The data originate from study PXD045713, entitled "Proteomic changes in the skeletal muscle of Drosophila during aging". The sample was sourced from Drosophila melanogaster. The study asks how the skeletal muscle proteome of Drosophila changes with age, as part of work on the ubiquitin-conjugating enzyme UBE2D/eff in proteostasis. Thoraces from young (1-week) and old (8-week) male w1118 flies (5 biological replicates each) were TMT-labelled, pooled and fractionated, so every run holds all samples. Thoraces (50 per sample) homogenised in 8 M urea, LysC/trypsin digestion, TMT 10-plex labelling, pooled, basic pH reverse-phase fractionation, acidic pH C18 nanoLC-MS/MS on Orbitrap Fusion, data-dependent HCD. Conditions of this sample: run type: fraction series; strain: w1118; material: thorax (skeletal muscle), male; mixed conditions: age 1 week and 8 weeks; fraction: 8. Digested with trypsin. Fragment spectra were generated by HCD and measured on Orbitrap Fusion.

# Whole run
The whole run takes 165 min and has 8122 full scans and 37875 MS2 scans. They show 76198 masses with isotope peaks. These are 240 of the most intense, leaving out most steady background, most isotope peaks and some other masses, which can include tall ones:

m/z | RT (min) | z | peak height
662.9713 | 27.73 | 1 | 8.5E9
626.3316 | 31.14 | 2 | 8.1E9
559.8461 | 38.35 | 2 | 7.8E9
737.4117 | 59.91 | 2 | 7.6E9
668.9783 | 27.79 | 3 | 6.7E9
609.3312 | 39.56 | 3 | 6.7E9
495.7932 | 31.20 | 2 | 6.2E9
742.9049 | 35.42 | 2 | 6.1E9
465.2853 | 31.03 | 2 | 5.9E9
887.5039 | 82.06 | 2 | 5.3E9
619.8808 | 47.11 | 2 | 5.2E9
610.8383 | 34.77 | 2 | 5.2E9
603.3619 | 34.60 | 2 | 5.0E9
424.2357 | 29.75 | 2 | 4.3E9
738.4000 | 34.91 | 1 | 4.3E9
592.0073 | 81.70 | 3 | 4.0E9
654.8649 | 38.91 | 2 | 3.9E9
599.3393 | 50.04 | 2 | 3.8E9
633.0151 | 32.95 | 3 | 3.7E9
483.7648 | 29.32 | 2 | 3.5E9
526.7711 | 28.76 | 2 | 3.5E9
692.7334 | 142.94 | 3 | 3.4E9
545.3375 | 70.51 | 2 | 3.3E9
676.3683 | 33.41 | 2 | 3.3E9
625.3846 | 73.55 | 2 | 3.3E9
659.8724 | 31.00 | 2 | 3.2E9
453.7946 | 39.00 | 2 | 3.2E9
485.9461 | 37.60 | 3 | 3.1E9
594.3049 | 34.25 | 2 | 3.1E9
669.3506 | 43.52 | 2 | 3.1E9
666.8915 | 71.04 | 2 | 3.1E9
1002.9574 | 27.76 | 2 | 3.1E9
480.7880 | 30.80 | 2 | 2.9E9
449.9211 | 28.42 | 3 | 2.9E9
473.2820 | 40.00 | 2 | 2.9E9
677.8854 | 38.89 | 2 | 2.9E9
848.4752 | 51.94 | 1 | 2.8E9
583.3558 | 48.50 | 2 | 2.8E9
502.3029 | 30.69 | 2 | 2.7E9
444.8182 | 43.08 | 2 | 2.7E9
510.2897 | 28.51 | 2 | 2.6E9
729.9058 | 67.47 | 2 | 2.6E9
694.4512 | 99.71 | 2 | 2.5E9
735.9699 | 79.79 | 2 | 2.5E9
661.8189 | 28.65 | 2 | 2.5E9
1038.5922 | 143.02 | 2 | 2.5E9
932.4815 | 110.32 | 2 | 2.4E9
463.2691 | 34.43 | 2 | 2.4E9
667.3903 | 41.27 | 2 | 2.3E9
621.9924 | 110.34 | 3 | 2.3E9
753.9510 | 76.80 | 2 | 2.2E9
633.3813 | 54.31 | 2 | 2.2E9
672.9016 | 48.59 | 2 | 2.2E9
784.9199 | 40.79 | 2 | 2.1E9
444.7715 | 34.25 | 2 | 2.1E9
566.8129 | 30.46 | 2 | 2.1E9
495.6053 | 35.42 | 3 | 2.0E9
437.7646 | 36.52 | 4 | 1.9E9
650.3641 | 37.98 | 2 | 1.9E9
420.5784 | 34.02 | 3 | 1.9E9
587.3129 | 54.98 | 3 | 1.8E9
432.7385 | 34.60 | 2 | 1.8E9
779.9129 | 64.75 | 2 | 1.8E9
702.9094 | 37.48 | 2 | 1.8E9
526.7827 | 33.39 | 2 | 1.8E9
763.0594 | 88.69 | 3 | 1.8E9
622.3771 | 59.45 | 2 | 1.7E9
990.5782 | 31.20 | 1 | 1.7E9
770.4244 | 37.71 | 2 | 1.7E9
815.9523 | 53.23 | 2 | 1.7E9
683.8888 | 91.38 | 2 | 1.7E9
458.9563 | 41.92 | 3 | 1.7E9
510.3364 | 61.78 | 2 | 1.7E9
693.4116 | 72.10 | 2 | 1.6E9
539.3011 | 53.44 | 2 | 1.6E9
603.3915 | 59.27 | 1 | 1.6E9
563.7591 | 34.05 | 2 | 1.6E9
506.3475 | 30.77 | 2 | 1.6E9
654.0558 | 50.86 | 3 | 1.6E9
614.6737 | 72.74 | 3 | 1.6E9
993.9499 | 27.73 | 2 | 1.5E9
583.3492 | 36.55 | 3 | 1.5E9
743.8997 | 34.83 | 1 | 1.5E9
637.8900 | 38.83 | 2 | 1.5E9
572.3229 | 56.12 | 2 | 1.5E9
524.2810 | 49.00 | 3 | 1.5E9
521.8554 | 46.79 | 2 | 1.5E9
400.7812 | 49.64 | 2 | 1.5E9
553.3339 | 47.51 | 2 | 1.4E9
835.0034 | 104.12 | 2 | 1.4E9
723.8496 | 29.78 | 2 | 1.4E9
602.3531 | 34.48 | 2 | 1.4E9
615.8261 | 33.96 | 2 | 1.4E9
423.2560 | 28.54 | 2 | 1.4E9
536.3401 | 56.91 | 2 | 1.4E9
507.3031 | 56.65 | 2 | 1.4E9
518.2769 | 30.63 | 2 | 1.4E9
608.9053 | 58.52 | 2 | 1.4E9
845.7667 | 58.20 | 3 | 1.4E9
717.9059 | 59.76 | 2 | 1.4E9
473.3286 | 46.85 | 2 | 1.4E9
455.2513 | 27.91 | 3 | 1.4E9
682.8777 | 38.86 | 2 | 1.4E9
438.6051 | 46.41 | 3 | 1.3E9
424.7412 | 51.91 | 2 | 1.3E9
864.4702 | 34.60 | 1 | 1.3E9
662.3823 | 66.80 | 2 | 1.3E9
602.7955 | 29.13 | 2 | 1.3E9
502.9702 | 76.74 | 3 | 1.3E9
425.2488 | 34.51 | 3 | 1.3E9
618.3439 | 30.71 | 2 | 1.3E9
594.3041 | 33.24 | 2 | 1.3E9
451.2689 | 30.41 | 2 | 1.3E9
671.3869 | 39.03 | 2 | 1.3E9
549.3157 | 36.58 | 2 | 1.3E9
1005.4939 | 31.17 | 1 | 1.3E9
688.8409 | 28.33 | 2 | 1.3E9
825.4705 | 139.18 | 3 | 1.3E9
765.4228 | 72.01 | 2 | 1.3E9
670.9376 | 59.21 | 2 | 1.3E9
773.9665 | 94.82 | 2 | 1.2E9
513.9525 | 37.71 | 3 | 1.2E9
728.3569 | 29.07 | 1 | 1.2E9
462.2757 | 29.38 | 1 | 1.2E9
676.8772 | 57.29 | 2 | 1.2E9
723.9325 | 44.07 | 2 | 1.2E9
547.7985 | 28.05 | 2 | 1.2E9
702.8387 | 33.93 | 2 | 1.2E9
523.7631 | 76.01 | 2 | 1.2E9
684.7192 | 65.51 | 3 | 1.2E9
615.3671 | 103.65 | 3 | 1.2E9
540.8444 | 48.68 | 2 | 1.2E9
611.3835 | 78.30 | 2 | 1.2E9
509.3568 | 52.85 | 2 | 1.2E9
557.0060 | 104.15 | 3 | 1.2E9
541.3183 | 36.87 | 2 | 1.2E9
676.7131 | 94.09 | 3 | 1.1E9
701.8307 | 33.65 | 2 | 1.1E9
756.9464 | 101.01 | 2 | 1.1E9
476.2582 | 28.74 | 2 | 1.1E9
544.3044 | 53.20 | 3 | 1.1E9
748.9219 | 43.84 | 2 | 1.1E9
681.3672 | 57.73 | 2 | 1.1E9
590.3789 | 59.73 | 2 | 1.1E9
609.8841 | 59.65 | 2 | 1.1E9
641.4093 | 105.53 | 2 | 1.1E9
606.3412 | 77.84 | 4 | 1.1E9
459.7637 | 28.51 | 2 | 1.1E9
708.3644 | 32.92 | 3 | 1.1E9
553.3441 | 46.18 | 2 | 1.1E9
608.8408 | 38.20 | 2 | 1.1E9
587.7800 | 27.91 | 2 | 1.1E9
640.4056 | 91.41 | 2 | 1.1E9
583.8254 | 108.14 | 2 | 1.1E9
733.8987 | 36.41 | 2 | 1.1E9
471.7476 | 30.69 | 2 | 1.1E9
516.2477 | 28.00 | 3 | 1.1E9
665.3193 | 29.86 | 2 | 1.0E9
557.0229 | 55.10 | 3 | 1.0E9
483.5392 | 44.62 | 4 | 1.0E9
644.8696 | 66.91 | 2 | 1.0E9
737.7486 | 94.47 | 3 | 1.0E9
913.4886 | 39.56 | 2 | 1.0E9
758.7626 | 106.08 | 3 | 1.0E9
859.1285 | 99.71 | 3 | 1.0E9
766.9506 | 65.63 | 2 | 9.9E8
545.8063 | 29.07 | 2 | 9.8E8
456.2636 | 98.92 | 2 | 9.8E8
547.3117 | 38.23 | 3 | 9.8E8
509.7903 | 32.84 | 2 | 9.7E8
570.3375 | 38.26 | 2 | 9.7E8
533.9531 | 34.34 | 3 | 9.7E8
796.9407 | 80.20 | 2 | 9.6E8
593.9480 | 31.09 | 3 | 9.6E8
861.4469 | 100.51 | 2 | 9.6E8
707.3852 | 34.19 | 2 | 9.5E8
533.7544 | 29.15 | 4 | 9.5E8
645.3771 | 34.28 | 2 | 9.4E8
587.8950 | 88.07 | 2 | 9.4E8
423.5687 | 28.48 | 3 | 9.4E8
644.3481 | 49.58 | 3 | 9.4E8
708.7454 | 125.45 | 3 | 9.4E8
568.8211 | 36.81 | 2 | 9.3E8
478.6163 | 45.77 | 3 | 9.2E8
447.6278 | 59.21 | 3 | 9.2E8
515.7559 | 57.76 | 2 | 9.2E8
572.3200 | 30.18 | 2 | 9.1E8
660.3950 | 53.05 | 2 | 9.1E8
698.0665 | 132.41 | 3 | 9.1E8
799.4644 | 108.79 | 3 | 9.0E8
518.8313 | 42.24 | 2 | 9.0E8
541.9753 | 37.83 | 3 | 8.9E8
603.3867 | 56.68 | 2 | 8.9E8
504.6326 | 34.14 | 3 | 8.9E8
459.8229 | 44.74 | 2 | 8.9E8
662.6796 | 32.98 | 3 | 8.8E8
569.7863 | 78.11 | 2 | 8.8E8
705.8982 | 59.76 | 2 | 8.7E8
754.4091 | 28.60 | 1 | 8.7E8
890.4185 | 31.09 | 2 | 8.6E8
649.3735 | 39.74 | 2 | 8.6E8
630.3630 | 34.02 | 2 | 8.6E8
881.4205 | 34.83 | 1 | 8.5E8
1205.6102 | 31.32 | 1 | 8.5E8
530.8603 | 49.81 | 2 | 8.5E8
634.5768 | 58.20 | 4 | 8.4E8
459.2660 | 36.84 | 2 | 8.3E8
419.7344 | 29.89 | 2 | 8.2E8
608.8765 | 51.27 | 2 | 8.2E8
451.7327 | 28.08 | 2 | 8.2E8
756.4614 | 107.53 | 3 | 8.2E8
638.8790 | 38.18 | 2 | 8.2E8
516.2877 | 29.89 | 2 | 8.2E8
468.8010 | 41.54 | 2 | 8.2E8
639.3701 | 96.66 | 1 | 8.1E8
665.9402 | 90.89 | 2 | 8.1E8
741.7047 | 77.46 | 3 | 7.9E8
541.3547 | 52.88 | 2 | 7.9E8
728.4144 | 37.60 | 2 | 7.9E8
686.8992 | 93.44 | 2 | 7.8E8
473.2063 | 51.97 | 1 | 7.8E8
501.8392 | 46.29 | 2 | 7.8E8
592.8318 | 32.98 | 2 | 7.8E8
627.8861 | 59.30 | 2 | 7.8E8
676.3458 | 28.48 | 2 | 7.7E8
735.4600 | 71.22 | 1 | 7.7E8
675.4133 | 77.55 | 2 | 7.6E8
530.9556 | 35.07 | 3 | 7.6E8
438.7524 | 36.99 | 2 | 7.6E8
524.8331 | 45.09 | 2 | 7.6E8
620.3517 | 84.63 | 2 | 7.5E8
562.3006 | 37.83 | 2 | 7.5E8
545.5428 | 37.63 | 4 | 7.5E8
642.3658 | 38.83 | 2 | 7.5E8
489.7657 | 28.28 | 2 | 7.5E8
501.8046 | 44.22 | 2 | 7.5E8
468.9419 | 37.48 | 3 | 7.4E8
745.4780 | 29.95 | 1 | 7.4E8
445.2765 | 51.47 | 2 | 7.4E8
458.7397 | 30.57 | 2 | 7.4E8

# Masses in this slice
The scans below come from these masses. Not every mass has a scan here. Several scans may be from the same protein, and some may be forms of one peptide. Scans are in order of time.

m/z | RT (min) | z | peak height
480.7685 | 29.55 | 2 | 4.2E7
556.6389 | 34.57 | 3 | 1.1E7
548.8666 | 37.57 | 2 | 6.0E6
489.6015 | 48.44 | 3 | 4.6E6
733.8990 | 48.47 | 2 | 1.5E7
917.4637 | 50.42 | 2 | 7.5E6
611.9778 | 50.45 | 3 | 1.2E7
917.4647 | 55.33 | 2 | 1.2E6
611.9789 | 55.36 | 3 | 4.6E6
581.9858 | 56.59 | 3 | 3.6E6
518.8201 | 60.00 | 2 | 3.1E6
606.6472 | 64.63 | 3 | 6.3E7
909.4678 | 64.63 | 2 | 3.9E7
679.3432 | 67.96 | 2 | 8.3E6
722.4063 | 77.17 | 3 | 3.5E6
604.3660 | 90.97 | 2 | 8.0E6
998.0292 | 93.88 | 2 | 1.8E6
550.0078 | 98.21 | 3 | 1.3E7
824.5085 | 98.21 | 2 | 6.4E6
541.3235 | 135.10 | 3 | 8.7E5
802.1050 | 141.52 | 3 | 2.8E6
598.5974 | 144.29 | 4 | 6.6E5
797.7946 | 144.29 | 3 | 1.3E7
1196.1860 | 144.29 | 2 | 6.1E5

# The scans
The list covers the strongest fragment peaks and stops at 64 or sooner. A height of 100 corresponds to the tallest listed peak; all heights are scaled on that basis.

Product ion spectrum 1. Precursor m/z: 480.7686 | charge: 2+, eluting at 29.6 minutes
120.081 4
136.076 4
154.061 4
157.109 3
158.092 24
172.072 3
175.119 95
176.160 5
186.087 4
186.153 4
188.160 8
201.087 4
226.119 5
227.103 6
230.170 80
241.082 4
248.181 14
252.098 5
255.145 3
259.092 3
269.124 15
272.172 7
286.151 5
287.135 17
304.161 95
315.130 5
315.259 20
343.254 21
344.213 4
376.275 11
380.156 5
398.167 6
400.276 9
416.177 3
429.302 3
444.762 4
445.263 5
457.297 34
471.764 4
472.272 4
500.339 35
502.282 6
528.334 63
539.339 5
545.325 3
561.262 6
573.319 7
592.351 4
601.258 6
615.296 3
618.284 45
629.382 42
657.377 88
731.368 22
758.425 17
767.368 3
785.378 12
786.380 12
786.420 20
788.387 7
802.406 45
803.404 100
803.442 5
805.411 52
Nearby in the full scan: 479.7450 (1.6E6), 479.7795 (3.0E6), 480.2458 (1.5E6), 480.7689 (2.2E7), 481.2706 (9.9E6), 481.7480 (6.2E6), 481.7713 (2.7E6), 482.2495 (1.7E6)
Peaks accounted for:
157.109: y1-18
158.092: y1-17
175.119: y1
186.087: int. GGA
201.087: int. AE
230.170: whole tag
241.082: int. EE-18
259.092: int. EE
286.151: y2-18
287.135: y2-17
304.161: y2
315.130: int. GGAE
315.259: a1
343.254: b1
400.276: b2
416.177: y3-17
429.302: a3
457.297: b3
471.764: prec-18(2+)
500.339: a4
528.334: b4
561.262: y5
601.258: y6-17
618.284: y6
629.382: a5
657.377: b5
758.425: a6
786.420: b6
Candidate sequences:
1. [TMT6plex]-LGGAEER - 99%

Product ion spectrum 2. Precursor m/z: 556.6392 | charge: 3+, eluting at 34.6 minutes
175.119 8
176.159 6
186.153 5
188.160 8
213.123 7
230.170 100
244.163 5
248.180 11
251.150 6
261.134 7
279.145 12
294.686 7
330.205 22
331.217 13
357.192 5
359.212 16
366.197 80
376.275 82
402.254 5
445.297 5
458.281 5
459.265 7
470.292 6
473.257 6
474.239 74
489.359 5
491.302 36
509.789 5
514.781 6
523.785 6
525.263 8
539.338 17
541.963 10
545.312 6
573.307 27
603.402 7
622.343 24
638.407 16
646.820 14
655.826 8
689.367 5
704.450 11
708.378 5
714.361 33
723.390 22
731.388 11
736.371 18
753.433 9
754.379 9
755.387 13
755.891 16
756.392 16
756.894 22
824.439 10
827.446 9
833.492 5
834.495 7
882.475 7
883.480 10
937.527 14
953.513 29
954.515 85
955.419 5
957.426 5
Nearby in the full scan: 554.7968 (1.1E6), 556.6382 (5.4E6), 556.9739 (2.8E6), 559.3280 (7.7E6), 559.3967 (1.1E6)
Peaks accounted for:
230.170: whole tag
244.163: b2(2+)
331.217: b1
357.192: b4-18(2+)
366.197: b4(2+)
376.275: y1
470.292: b2-17
491.302: y2
514.781: b7-18(2+)
523.785: b7(2+)
622.343: y3
646.820: b9(2+)
714.361: b4-17
723.390: y4
731.388: b4
824.439: y5
827.446: b5-17
937.527: y6
Candidate sequences:
1. [TMT6plex]-TREDLTTMDK[TMT6plex] - 99%

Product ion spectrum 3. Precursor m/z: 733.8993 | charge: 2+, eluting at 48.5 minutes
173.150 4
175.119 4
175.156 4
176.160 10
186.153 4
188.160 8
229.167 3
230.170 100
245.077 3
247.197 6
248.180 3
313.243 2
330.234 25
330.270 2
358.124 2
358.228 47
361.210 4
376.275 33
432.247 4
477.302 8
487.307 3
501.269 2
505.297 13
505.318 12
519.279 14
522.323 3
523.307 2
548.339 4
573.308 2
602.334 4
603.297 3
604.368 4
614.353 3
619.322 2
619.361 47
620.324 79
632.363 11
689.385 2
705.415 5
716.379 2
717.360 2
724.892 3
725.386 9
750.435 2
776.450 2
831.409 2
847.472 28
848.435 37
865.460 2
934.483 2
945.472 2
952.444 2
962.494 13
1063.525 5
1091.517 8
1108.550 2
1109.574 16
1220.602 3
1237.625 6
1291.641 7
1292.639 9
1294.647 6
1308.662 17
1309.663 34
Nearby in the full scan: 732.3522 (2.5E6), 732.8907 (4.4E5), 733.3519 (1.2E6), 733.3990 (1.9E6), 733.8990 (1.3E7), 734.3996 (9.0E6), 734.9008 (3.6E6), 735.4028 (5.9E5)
Peaks accounted for:
230.170: whole tag
330.234: a1
358.228: b1
376.275: y1
477.302: a2
487.307: y2-18
505.297: b2
505.318: y2
602.334: y3-17
603.297: b3-17
619.361: y3
620.324: b3
716.379: b4-17
717.360: y4-17
724.892: prec-18(2+)
725.386: prec-17(2+)
831.409: b5-17
847.472: y5
848.435: b5
945.472: y6-17
1063.525: a7
1091.517: b7
1109.574: y7
Candidate sequences:
1. [TMT6plex]-QFDIDNEK[TMT6plex] - 99%

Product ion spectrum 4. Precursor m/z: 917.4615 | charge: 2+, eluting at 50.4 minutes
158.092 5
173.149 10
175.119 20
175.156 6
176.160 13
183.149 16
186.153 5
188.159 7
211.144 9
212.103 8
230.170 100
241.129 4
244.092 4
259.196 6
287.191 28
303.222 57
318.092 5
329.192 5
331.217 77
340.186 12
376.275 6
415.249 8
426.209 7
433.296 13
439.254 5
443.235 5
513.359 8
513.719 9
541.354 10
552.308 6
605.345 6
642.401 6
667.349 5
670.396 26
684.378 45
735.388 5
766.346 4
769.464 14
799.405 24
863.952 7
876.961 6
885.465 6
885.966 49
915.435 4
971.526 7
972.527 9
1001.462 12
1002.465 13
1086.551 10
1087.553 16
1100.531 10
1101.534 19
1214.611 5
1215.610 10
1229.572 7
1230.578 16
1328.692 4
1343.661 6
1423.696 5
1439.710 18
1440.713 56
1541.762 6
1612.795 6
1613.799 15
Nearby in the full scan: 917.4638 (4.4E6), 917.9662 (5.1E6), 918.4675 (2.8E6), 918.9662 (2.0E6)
Peaks accounted for:
158.092: y1-17
175.119: y1
230.170: whole tag
303.222: a1
318.092: int. SDD
329.192: y3-64
331.217: b1
340.186: int. PIE
439.254: int. PIEV
443.235: y4-64
513.359: a3
541.354: b3
642.401: a4
670.396: b4
684.378: y6-64
769.464: b5
799.405: y7-64
885.465: prec-64(2+)
971.526: b7
972.527: b7 M+1
1001.462: y9-64
1002.465: y9-64 M+1
1086.551: b8
1100.531: y10-64
1214.611: b9
1229.572: y11-64
1439.710: y13-64
Candidate sequences:
1. [TMT6plex]-TPIEVSDDQLNAM[Oxidation]R - 99%

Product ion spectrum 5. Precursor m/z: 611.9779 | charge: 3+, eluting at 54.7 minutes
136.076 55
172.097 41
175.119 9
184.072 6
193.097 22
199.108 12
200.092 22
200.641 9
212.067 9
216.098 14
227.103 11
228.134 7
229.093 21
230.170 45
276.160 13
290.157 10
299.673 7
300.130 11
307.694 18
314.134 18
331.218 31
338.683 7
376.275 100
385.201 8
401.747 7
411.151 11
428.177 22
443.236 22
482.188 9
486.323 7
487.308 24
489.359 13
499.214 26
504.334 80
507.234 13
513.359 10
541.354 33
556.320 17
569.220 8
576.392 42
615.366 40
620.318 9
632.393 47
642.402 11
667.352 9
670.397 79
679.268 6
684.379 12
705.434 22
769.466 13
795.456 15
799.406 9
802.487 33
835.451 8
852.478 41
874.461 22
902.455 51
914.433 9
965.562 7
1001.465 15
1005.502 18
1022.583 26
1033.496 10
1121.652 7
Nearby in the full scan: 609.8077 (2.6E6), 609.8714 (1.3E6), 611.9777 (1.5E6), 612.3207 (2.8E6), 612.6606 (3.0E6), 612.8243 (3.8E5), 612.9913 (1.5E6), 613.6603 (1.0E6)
Same neutral mass as scan 4, at another charge, but 4 min later. Recurring here: scan 4's b1, b3, b4, b5 and y1.
Peaks accounted for:
175.119: y1
230.170: whole tag
331.218: b1
443.236: y4-64
507.234: y4
513.359: a3
541.354: b3
556.320: y5-64
620.318: y5
642.402: a4
670.397: b4
684.379: y6-64
769.466: b5
799.406: y7-64
914.433: y8-64
1001.465: y9-64
Candidate sequences:
1. [TMT6plex]-TPIEVSDDQLNAM[Oxidation]R - 90%

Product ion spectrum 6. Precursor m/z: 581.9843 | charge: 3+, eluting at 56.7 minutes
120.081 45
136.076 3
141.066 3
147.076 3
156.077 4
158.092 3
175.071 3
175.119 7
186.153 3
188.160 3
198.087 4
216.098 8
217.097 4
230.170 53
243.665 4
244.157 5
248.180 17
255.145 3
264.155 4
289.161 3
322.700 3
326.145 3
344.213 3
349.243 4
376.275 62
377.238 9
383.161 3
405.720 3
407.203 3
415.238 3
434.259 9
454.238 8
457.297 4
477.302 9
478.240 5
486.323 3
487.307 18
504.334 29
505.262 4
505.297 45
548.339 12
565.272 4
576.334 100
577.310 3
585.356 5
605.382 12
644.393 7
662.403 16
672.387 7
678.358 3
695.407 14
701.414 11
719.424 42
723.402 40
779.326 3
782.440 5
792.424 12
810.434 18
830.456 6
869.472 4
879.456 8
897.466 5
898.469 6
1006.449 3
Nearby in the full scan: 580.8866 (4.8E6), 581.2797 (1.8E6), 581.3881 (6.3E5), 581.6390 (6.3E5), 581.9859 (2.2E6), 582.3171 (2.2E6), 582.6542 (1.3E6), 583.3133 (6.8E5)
Peaks accounted for:
120.081: F immonium
147.076: int. SS-28
175.071: int. SS
198.087: int. SQ-18
216.098: int. SQ
230.170: whole tag
244.157: y2-17(2+)
322.700: y4-18(2+)
349.243: a1
376.275: y1
377.238: b1
415.238: y6-18(2+)
434.259: b2
477.302: a3
486.323: y2-18
487.307: y2-17
504.334: y2
505.297: b3
548.339: a4
576.334: b4
605.382: y3
644.393: y4-18
662.403: y4
695.407: a5
701.414: y5-18
719.424: y5
723.402: b5
782.440: a6
792.424: b6-18
810.434: b6
830.456: y6-17
869.472: a7
879.456: b7-18
897.466: b7
898.469: b7 M+1
Candidate sequences:
1. [TMT6plex]-FGAAFSSQGGTQK[TMT6plex] - 99%

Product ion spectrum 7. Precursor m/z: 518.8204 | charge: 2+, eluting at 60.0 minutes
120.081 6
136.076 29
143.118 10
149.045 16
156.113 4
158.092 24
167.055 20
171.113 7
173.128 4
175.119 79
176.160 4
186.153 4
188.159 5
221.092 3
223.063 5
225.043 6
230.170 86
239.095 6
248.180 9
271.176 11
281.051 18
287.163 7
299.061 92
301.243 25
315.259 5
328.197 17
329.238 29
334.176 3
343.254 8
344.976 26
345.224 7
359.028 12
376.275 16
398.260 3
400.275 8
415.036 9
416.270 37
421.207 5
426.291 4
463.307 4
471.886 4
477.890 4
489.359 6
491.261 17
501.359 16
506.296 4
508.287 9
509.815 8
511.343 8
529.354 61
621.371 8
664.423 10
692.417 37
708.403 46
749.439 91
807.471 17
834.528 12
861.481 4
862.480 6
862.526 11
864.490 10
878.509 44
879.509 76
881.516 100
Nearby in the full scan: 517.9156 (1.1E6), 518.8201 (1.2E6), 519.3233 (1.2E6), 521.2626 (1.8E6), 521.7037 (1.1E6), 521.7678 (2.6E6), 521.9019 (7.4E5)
Peaks accounted for:
136.076: Y immonium
143.118: int. GL-28
158.092: y1-17
171.113: int. GL
175.119: y1
221.092: int. YG
230.170: whole tag
271.176: y2-17
301.243: a1
328.197: y3-17
329.238: b1
334.176: int. LYG
345.224: y3
398.260: b2-18
416.270: b2
421.207: int. SLYG
491.261: y4-17
501.359: a3
508.287: y4
509.815: prec-18(2+)
511.343: b3-18
529.354: b3
621.371: y5
664.423: a4
692.417: b4
708.403: y6
749.439: b5
834.528: a6
862.526: b6
Candidate sequences:
1. [TMT6plex]-VSLYGLR - 95%

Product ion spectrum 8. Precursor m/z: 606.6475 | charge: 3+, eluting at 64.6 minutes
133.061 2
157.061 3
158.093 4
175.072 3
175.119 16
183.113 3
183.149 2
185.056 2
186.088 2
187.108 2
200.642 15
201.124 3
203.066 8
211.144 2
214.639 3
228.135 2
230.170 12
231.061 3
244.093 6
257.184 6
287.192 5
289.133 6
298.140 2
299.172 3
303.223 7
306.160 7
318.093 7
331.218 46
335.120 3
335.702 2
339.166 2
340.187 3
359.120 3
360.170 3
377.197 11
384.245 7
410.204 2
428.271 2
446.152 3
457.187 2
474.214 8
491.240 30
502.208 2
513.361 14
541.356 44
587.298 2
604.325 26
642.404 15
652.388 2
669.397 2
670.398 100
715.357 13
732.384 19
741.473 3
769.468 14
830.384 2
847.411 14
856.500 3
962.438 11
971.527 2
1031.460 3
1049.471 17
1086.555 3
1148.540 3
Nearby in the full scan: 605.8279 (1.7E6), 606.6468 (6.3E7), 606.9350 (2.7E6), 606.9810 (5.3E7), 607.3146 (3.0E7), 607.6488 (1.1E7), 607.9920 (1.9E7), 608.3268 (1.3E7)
Compared with scan 4, the neutral mass is about 15.99 Da lighter. Shared peaks include that scan's b1, b3, b4, b5, b7, b8 and y1.
Peaks accounted for:
158.093: y1-17
175.072: int. SD-28
175.119: y1
183.149: int. PI-28
185.056: int. SD-18
186.088: int. NA
187.108: int. VS
203.066: int. SD
211.144: int. PI
228.135: int. LN
230.170: whole tag
231.061: int. DD
244.093: int. DQ
289.133: y2-17
299.172: int. LNA
303.223: a1
306.160: y2
318.093: int. SDD
331.218: b1
340.187: int. PIE
359.120: int. DDQ
360.170: y3-17
377.197: y3
428.271: b2
446.152: int. SDDQ
474.214: y4-17
491.240: y4
513.361: a3
541.356: b3
587.298: y5-17
604.325: y5
642.404: a4
652.388: b4-18
670.398: b4
715.357: y6-17
732.384: y6
741.473: a5
769.468: b5
830.384: y7-17
847.411: y7
856.500: b6
962.438: y8
971.527: b7
1031.460: y9-18
1049.471: y9
1086.555: b8
1148.540: y10
Candidate sequences:
1. [TMT6plex]-TPIEVSDDQLNAMR - 99%

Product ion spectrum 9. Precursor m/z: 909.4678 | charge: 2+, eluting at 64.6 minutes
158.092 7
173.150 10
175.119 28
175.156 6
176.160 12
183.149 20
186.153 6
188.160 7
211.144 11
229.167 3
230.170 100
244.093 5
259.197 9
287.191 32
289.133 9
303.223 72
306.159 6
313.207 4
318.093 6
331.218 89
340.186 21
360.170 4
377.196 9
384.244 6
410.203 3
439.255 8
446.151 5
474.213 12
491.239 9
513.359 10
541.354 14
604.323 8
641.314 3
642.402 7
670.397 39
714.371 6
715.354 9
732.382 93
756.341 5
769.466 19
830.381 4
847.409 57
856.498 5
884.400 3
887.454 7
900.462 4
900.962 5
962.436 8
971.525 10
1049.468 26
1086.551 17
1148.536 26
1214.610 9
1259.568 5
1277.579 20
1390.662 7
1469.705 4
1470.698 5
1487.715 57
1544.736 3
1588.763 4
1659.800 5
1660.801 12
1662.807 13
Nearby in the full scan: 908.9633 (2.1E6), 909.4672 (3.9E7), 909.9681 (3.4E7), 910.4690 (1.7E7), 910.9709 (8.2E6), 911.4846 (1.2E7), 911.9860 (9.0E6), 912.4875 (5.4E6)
The same neutral mass as scan 8, in a different charge state and at about the same time. The peaks in common include scan 8's y3, y4, y5, y6, y7, y8, y9 and y10.
Peaks accounted for:
158.092: y1-17
175.119: y1
183.149: int. PI-28
211.144: int. PI
230.170: whole tag
244.093: int. DQ
289.133: y2-17
303.223: a1
306.159: y2
318.093: int. SDD
331.218: b1
340.186: int. PIE
360.170: y3-17
377.196: y3
439.255: int. PIEV
446.151: int. SDDQ
474.213: y4-17
491.239: y4
513.359: a3
541.354: b3
604.323: y5
641.314: int. PIEVSD
642.402: a4
670.397: b4
715.354: y6-17
732.382: y6
769.466: b5
830.381: y7-17
847.409: y7
856.498: b6
900.462: prec-18(2+)
900.962: prec-17(2+)
962.436: y8
971.525: b7
1049.468: y9
1086.551: b8
1148.536: y10
1214.610: b9
1259.568: y11-18
1277.579: y11
1390.662: y12
1469.705: y13-18
1470.698: y13-17
1487.715: y13
Candidate sequences:
1. [TMT6plex]-TPIEVSDDQLNAMR - 99%

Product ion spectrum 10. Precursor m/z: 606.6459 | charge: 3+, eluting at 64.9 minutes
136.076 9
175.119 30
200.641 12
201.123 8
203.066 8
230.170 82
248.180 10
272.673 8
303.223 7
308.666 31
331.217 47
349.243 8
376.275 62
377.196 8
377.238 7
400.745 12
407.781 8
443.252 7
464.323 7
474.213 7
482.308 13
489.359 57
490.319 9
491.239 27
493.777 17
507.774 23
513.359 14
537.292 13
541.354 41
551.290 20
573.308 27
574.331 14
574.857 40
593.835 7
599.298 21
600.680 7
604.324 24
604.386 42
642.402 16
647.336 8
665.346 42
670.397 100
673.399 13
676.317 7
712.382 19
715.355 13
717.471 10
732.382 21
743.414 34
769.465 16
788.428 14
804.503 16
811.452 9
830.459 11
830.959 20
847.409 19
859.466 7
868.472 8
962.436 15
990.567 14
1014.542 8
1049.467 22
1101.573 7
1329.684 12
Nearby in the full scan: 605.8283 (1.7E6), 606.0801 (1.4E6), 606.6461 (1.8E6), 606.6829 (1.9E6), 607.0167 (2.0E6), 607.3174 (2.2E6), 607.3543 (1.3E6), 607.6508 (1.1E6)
Same precursor as scan 8 and at about the same time. The peaks in common include scan 8's y1, y3, y4, y5, y6, y7, y8 and y9.
Peaks accounted for:
175.119: y1
230.170: whole tag
303.223: a1
331.217: b1
377.196: y3
474.213: y4-17
491.239: y4
513.359: a3
541.354: b3
604.324: y5
642.402: a4
670.397: b4
715.355: y6-17
732.382: y6
769.465: b5
847.409: y7
962.436: y8
1049.467: y9
Candidate sequences:
1. [TMT6plex]-TPIEVSDDQLNAMR - 99%
Likely also present: [TMT6plex]-DRDIVGESLDLK[TMT6plex] (3+, m/z 606.68): y1 376.275, y2 489.359, y3 604.386, y4 717.471, y5 804.503, y7 990.567, b7 1014.542, b8 1101.573, b10 1329.684

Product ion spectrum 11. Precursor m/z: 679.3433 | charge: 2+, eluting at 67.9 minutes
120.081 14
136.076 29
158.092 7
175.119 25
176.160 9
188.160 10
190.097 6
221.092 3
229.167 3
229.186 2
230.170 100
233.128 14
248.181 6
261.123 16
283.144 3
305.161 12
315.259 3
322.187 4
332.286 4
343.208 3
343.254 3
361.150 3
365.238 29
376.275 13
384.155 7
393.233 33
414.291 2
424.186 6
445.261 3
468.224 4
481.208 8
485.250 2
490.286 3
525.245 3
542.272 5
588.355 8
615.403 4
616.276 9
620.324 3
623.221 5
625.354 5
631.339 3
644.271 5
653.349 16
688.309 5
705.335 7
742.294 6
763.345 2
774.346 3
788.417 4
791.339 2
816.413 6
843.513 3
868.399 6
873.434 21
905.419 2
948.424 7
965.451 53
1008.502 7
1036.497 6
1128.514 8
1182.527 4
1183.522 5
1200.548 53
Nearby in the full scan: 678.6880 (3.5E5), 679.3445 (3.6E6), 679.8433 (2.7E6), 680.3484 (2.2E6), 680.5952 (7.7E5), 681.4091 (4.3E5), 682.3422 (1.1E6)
Peaks accounted for:
120.081: F immonium
136.076: Y immonium
158.092: y1-17
175.119: y1
221.092: int. YG
230.170: whole tag
233.128: int. PY-28
261.123: int. PY
305.161: y2-17
322.187: y2
365.238: a1
384.155: int. YYG
393.233: b1
424.186: int. PYY
468.224: y3-17
481.208: int. PYYG
485.250: y3
490.286: b2
525.245: y4-17
542.272: y4
625.354: a3
644.271: int. PYYGY
653.349: b3
688.309: y5-17
705.335: y5
788.417: a4
791.339: int. PYYGYF
816.413: b4
868.399: y6
873.434: b5
948.424: y7-17
965.451: y7
1008.502: a6
1036.497: b6
Candidate sequences:
1. [TMT6plex]-YPYYGYFR - 99%

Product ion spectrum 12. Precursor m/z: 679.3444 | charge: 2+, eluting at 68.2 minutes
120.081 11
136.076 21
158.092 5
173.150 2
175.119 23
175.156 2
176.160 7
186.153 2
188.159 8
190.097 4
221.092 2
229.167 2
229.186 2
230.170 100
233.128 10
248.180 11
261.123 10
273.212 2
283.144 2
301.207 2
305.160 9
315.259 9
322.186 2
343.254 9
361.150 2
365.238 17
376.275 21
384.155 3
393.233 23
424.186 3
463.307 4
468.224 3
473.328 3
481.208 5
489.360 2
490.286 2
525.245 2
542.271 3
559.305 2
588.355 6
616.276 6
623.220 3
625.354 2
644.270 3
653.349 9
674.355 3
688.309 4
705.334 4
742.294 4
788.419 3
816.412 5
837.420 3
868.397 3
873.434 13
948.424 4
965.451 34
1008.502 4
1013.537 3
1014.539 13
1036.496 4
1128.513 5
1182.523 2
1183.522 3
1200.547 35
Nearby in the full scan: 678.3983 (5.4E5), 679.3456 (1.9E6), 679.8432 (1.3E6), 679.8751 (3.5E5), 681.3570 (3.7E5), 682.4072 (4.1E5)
Same precursor as scan 11 and at about the same time. Shared peaks include that scan's b5, b6, y1, y2, y4, y5, y6 and y7.
Peaks accounted for:
120.081: F immonium
136.076: Y immonium
158.092: y1-17
175.119: y1
230.170: whole tag
305.160: y2-17
322.186: y2
365.238: a1
384.155: int. YYG
393.233: b1
424.186: int. PYY
468.224: y3-17
481.208: int. PYYG
490.286: b2
525.245: y4-17
542.271: y4
625.354: a3
644.270: int. PYYGY
653.349: b3
688.309: y5-17
705.334: y5
788.419: a4
816.412: b4
868.397: y6
873.434: b5
948.424: y7-17
965.451: y7
1008.502: a6
1036.496: b6
Candidate sequences:
1. [TMT6plex]-YPYYGYFR - 99%

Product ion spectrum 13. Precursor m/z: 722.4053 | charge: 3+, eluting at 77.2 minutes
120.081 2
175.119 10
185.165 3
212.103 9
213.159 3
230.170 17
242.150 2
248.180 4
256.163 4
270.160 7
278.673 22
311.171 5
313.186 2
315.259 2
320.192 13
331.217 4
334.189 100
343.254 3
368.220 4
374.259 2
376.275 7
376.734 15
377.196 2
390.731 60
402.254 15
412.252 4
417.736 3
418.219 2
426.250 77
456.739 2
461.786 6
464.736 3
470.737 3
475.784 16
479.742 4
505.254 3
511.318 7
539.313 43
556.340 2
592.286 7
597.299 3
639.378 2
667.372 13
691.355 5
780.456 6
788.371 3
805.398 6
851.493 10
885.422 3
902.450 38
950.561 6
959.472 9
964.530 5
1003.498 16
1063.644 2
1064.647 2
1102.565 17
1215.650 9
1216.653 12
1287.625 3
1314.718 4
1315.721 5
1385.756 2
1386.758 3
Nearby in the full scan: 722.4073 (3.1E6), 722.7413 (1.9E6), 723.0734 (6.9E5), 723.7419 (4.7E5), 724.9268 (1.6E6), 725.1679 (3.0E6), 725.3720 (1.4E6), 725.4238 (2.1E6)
Peaks accounted for:
175.119: y1
185.165: int. VL-28
212.103: int. PN
213.159: int. VL
230.170: whole tag
242.150: int. QL
270.160: b3(2+)
311.171: int. PNV
313.186: int. QLA
331.217: b1
334.189: b4(2+)
374.259: a2
377.196: y3
390.731: b5(2+)
402.254: b2
412.252: int. QLAV
417.736: b6-17(2+)
426.250: b6(2+)
475.784: b7(2+)
505.254: y4
511.318: a3
539.313: b3
592.286: y5
597.299: int. PNVSQA
639.378: a4
667.372: b4
691.355: y6
780.456: b5
788.371: y7-17
805.398: y7
851.493: b6
885.422: y8-17
902.450: y8
950.561: b7
1003.498: y9
1063.644: b8
1064.647: b8 M+1
1102.565: y10
1215.650: y11
1216.653: y11 M+1
1314.718: y12
1315.721: y12 M+1
1385.756: y13
1386.758: y13 M+1
Candidate sequences:
1. [TMT6plex]-TAHQLAVLVTPNVSQAMR - 99%

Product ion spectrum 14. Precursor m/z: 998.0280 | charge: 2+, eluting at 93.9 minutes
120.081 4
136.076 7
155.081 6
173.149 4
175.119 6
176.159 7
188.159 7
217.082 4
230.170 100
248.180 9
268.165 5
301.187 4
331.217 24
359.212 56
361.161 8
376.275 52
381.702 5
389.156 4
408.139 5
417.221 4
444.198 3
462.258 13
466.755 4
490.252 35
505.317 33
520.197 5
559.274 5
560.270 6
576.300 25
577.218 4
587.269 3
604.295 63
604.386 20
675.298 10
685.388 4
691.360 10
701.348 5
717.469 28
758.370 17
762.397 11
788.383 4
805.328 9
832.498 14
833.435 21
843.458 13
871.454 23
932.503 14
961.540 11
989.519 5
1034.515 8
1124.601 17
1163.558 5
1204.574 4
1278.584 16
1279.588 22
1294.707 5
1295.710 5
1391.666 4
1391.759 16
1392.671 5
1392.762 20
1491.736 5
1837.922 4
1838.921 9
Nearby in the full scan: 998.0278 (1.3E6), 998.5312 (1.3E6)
Peaks accounted for:
136.076: Y immonium
155.081: int. PG
230.170: whole tag
268.165: int. PGL
331.217: a1
359.212: b1
376.275: y1
408.139: int. YED
462.258: a2
490.252: b2
505.317: y2
560.270: int. PGLYE
576.300: a3
587.269: b3-17
604.295: b3
604.386: y3
675.298: int. PGLYED
701.348: b4
717.469: y4
758.370: b5
832.498: y5
843.458: a6
871.454: b6
961.540: y6
989.519: prec-17(2+)
1034.515: b7
1124.601: y7
1163.558: b8
1278.584: b9
1279.588: b9 M+1
1294.707: y9
1295.710: y9 M+1
1391.666: b10
1391.759: y10
1392.671: b10 M+1
1392.762: y10 M+1
Candidate sequences:
1. [TMT6plex]-EMNPGLYEDLVEK[TMT6plex] - 99%

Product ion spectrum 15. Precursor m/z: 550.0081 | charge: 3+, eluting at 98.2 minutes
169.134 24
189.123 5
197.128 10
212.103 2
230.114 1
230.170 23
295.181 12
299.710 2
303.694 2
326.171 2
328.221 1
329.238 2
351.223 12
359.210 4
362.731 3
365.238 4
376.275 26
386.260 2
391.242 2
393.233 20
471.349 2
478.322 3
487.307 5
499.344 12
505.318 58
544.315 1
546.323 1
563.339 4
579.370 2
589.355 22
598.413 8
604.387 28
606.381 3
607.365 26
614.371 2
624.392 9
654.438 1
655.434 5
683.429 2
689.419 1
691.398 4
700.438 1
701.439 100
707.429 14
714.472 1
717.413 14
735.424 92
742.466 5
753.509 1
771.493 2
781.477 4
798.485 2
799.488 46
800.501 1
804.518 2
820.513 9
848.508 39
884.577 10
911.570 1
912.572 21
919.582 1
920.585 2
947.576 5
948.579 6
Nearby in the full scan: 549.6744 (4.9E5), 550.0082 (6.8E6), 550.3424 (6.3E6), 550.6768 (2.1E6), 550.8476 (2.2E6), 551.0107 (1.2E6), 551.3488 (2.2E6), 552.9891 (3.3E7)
Peaks accounted for:
169.134: int. VP-28
197.128: int. VP
212.103: int. TQ-18
230.114: int. TQ
230.170: whole tag
326.171: int. PVE
351.223: y4(2+)
365.238: a1
376.275: y1
393.233: b1
478.322: a2
487.307: y2-18
505.318: y2
563.339: y8-17(2+)
579.370: a3
589.355: b3-18
604.387: y3
607.365: b3
683.429: y4-18
701.439: y4
707.429: a4
717.413: b4-18
735.424: b4
800.501: y5
820.513: a5
848.508: b5
919.582: a6
947.576: b6
948.579: b6 M+1
Candidate sequences:
1. [TMT6plex]-YLTQLVPVEK[TMT6plex] - 99%

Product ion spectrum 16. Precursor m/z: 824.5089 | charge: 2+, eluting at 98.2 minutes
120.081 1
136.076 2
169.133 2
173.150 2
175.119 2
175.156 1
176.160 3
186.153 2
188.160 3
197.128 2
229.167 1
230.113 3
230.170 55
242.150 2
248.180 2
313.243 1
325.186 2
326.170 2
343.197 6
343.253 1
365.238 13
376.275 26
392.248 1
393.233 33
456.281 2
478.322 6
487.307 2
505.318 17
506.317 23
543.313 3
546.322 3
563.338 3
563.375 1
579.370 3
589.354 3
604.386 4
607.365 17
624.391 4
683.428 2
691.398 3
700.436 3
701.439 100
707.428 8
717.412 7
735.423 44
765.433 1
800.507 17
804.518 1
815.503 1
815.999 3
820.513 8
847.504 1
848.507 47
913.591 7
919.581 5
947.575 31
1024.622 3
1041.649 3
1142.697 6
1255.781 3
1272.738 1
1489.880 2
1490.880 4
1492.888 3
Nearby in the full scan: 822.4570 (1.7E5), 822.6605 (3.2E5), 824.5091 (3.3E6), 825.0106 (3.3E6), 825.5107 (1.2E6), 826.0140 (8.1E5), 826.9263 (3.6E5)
The same neutral mass as scan 15, in a different charge state and at about the same time. The peaks in common include that scan's b4, b5, b6, y1, y2, y3, y4 and y5.
Peaks accounted for:
136.076: Y immonium
169.133: int. VP-28
197.128: int. VP
230.113: int. TQ
230.170: whole tag
242.150: int. QL
325.186: int. LTQ-18
326.170: int. PVE
343.197: int. LTQ
365.238: a1
376.275: y1
392.248: y5-17(2+)
393.233: b1
456.281: int. LTQL
478.322: a2
487.307: y2-18
505.318: y2
506.317: b2
563.338: y8-17(2+)
579.370: a3
589.354: b3-18
604.386: y3
607.365: b3
683.428: y4-18
701.439: y4
707.428: a4
717.412: b4-18
735.423: b4
800.507: y5
815.503: prec-18(2+)
815.999: prec-17(2+)
820.513: a5
848.507: b5
913.591: y6
919.581: a6
947.575: b6
1024.622: y7-17
1041.649: y7
1142.697: y8
1255.781: y9
1272.738: b9
Candidate sequences:
1. [TMT6plex]-YLTQLVPVEK[TMT6plex] - 99%

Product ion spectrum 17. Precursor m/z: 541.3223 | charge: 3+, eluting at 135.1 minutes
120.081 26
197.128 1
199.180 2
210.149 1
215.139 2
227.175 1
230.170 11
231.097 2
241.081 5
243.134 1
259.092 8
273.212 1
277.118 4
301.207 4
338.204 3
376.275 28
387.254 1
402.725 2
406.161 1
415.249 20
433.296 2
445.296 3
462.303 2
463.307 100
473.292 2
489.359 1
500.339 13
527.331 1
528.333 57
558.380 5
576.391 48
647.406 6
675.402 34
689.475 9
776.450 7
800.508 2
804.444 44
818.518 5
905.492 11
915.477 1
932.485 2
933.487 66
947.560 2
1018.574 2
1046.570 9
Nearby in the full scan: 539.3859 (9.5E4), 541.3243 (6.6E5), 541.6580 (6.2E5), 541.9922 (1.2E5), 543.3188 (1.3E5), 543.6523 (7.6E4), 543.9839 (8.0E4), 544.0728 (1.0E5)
Peaks accounted for:
120.081: F immonium
199.180: int. LL-28
215.139: int. EL-28
227.175: int. LL
230.170: whole tag
231.097: int. EE-28
241.081: int. EE-18
243.134: int. EL
259.092: int. EE
273.212: a1
277.118: int. FE
301.207: b1
376.275: y1
387.254: a2
406.161: int. FEE
415.249: b2
445.296: y2-18
463.307: y2
500.339: a3
528.333: b3
558.380: y3-18
576.391: y3
647.406: a4
675.402: b4
689.475: y4
776.450: a5
800.508: y5-18
804.444: b5
818.518: y5
905.492: a6
915.477: b6-18
933.487: b6
947.560: y6
1018.574: a7
1046.570: b7
Candidate sequences:
1. [TMT6plex]-ANLFEELLSK[TMT6plex] - 99%

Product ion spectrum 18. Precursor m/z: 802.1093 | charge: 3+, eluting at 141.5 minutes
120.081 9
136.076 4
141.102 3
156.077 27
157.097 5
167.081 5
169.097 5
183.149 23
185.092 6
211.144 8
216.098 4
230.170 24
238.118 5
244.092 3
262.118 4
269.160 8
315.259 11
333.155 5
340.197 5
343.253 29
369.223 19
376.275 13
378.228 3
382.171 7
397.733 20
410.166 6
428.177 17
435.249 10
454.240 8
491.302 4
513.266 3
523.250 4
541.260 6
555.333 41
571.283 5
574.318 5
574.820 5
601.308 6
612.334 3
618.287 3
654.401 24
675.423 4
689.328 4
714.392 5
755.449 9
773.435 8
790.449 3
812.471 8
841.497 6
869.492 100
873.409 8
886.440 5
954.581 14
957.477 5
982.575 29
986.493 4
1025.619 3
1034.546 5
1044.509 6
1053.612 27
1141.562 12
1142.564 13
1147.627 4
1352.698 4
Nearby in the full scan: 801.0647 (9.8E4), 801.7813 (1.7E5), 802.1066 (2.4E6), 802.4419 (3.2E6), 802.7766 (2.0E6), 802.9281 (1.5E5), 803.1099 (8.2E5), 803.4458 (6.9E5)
Peaks accounted for:
120.081: F immonium
141.102: int. AP-28
156.077: y1
157.097: int. PS-28
167.081: int. PS-18
169.097: int. AP
183.149: int. PL-28
185.092: int. PS
211.144: int. PL
216.098: int. TGG
230.170: whole tag
244.092: int. AGD
262.118: int. FN
269.160: y2
315.259: a1
333.155: int. FNA
340.197: y3
343.253: b1
428.177: int. PSAGD
454.240: y4
541.260: int. PSAGDL
555.333: b3
571.283: y11(2+)
601.308: y5
654.401: b4
714.392: y6
755.449: b5
812.471: b6
841.497: a7
869.492: b7
886.440: y8
954.581: a8
957.477: y9
982.575: b8
1025.619: a9
1044.509: y10
1053.612: b9
1141.562: y11
1142.564: y11 M+1
Candidate sequences:
1. [TMT6plex]-LPDVTGGLAPLPSAGDLFNALH - 99%

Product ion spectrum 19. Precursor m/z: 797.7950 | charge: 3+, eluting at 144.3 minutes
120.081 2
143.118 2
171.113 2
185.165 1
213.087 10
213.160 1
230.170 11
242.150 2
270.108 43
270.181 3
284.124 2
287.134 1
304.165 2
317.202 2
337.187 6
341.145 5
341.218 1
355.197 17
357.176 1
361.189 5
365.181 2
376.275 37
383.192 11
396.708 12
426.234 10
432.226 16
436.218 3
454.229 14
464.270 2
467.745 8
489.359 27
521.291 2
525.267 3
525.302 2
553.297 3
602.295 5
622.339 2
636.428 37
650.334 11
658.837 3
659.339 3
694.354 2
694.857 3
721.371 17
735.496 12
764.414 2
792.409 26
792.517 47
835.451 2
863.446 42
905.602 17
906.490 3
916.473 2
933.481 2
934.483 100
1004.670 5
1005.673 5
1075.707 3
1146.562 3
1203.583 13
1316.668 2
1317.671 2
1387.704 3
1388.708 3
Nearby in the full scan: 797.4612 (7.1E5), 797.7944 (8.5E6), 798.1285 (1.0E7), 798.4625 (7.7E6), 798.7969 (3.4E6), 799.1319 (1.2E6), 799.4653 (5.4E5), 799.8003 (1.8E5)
Peaks accounted for:
120.081: F immonium
143.118: int. GL-28
171.113: int. GL
185.165: int. VL-28
213.087: int. PD
213.160: int. VL
230.170: whole tag
242.150: int. GLA
270.108: int. PDG
270.181: int. VLG
284.124: int. APD
304.165: int. GVF
317.202: b1
341.145: int. APDG
341.218: int. GLAV
357.176: int. DGLA
376.275: y1
383.192: int. PDGL
454.229: int. PDGLA
464.270: b2
489.359: y2
521.291: b3
553.297: int. PDGLAV
622.339: a4
636.428: y3
650.334: b4
721.371: b5
735.496: y4
764.414: a6
792.409: b6
792.517: y5
835.451: a7
863.446: b7
905.602: y6
906.490: a8
916.473: b8-18
934.483: b8
1004.670: y7
1005.673: y7 M+1
1075.707: y8
1146.562: b10
1203.583: b11
1316.668: b12
1317.671: b12 M+1
1387.704: b13
1388.708: b13 M+1
Candidate sequences:
1. [TMT6plex]-SFGEAAAAPDGLAVLGVFLK[TMT6plex] - 99%

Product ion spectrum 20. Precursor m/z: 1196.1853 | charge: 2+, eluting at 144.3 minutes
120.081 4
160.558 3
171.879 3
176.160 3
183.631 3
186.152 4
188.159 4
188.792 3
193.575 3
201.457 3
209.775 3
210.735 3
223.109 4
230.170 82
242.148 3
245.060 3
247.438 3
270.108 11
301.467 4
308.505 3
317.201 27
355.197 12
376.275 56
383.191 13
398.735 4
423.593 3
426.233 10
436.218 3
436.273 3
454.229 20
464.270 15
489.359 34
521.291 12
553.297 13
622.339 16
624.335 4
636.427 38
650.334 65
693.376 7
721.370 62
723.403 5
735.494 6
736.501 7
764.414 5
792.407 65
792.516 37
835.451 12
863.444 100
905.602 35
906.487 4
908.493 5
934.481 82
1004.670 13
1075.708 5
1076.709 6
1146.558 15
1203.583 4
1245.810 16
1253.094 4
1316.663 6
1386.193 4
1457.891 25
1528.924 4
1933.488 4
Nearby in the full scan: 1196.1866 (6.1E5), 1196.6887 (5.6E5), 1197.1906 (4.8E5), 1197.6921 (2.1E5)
Same neutral mass as scan 19, in a different charge state and at about the same time. Shared peaks include scan 19's y1, y2, y3, y4, y5, y6, y7 and y8.
Peaks accounted for:
120.081: F immonium
230.170: whole tag
242.148: int. GLA
270.108: int. PDG
317.201: b1
376.275: y1
383.191: int. PDGL
436.273: a2
454.229: int. PDGLA
464.270: b2
489.359: y2
521.291: b3
553.297: int. PDGLAV
622.339: a4
636.427: y3
650.334: b4
693.376: a5
721.370: b5
735.494: y4
764.414: a6
792.407: b6
792.516: y5
835.451: a7
863.444: b7
905.602: y6
906.487: a8
934.481: b8
1004.670: y7
1075.708: y8
1076.709: y8 M+1
1146.558: b10
1203.583: b11
1245.810: y10
1316.663: b12
1457.891: y12
1528.924: y13
Candidate sequences:
1. [TMT6plex]-SFGEAAAAPDGLAVLGVFLK[TMT6plex] - 99%

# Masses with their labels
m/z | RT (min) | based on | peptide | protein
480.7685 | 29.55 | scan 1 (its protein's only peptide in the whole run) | [TMT6plex]-LGGAEER | ecd (rests on one peptide)
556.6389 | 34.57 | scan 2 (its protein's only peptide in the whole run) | [TMT6plex]-TREDLTTMDK[TMT6plex] | Hem (rests on one peptide)
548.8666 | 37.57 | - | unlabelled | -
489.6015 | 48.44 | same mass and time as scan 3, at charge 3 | [TMT6plex]-QFDIDNEK[TMT6plex] | Tbc1d8-9
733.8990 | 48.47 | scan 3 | [TMT6plex]-QFDIDNEK[TMT6plex] | Tbc1d8-9
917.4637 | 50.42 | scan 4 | [TMT6plex]-TPIEVSDDQLNAM[Oxidation]R | CAH1
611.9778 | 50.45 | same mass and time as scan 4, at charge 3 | [TMT6plex]-TPIEVSDDQLNAM[Oxidation]R | CAH1
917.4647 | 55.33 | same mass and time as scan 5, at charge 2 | [TMT6plex]-TPIEVSDDQLNAM[Oxidation]R | CAH1
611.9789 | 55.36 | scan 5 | [TMT6plex]-TPIEVSDDQLNAM[Oxidation]R | CAH1
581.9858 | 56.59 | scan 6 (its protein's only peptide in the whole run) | [TMT6plex]-FGAAFSSQGGTQK[TMT6plex] | Cda5 (rests on one peptide)
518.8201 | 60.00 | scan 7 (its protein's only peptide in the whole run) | [TMT6plex]-VSLYGLR | wat (rests on one peptide)
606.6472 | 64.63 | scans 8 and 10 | [TMT6plex]-TPIEVSDDQLNAMR | CAH1
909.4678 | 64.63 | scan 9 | [TMT6plex]-TPIEVSDDQLNAMR | CAH1
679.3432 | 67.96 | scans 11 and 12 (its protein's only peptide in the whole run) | [TMT6plex]-YPYYGYFR | GH21617p (Q0IH02) (rests on one peptide)
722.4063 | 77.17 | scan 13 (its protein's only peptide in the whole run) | [TMT6plex]-TAHQLAVLVTPNVSQAMR | Gyg (rests on one peptide)
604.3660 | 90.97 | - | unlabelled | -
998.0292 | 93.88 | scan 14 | [TMT6plex]-EMNPGLYEDLVEK[TMT6plex] | Tbc1d8-9
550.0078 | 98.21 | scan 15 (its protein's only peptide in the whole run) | [TMT6plex]-YLTQLVPVEK[TMT6plex] | RE10231p (Q9VL57) (rests on one peptide)
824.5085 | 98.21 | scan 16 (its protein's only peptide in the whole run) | [TMT6plex]-YLTQLVPVEK[TMT6plex] | RE10231p (Q9VL57) (rests on one peptide)
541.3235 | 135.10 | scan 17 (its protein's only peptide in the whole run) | [TMT6plex]-ANLFEELLSK[TMT6plex] | MIP10388p (C4XVF5) (rests on one peptide)
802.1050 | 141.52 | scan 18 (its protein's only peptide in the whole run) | [TMT6plex]-LPDVTGGLAPLPSAGDLFNALH | Uncharacterized protein, isoform A (Q9W039) (rests on one peptide)
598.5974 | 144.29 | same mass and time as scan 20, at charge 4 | [TMT6plex]-SFGEAAAAPDGLAVLGVFLK[TMT6plex] | CAH1
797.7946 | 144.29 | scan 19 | [TMT6plex]-SFGEAAAAPDGLAVLGVFLK[TMT6plex] | CAH1
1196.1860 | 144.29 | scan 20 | [TMT6plex]-SFGEAAAAPDGLAVLGVFLK[TMT6plex] | CAH1

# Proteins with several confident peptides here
- Scans 3 and 14: 2 peptides of GH16847p (Tbc1d8-9, Q9VP46). These scans cover residues 483-495 and 748-755 of its 1291 residues.
- Scans 4, 5, 8, 9, 10, 19 and 20: 2 peptides of Carbonic anhydrase (CAH1, Q9V396). These scans cover residues 131-150 and 216-229 of its 270 residues.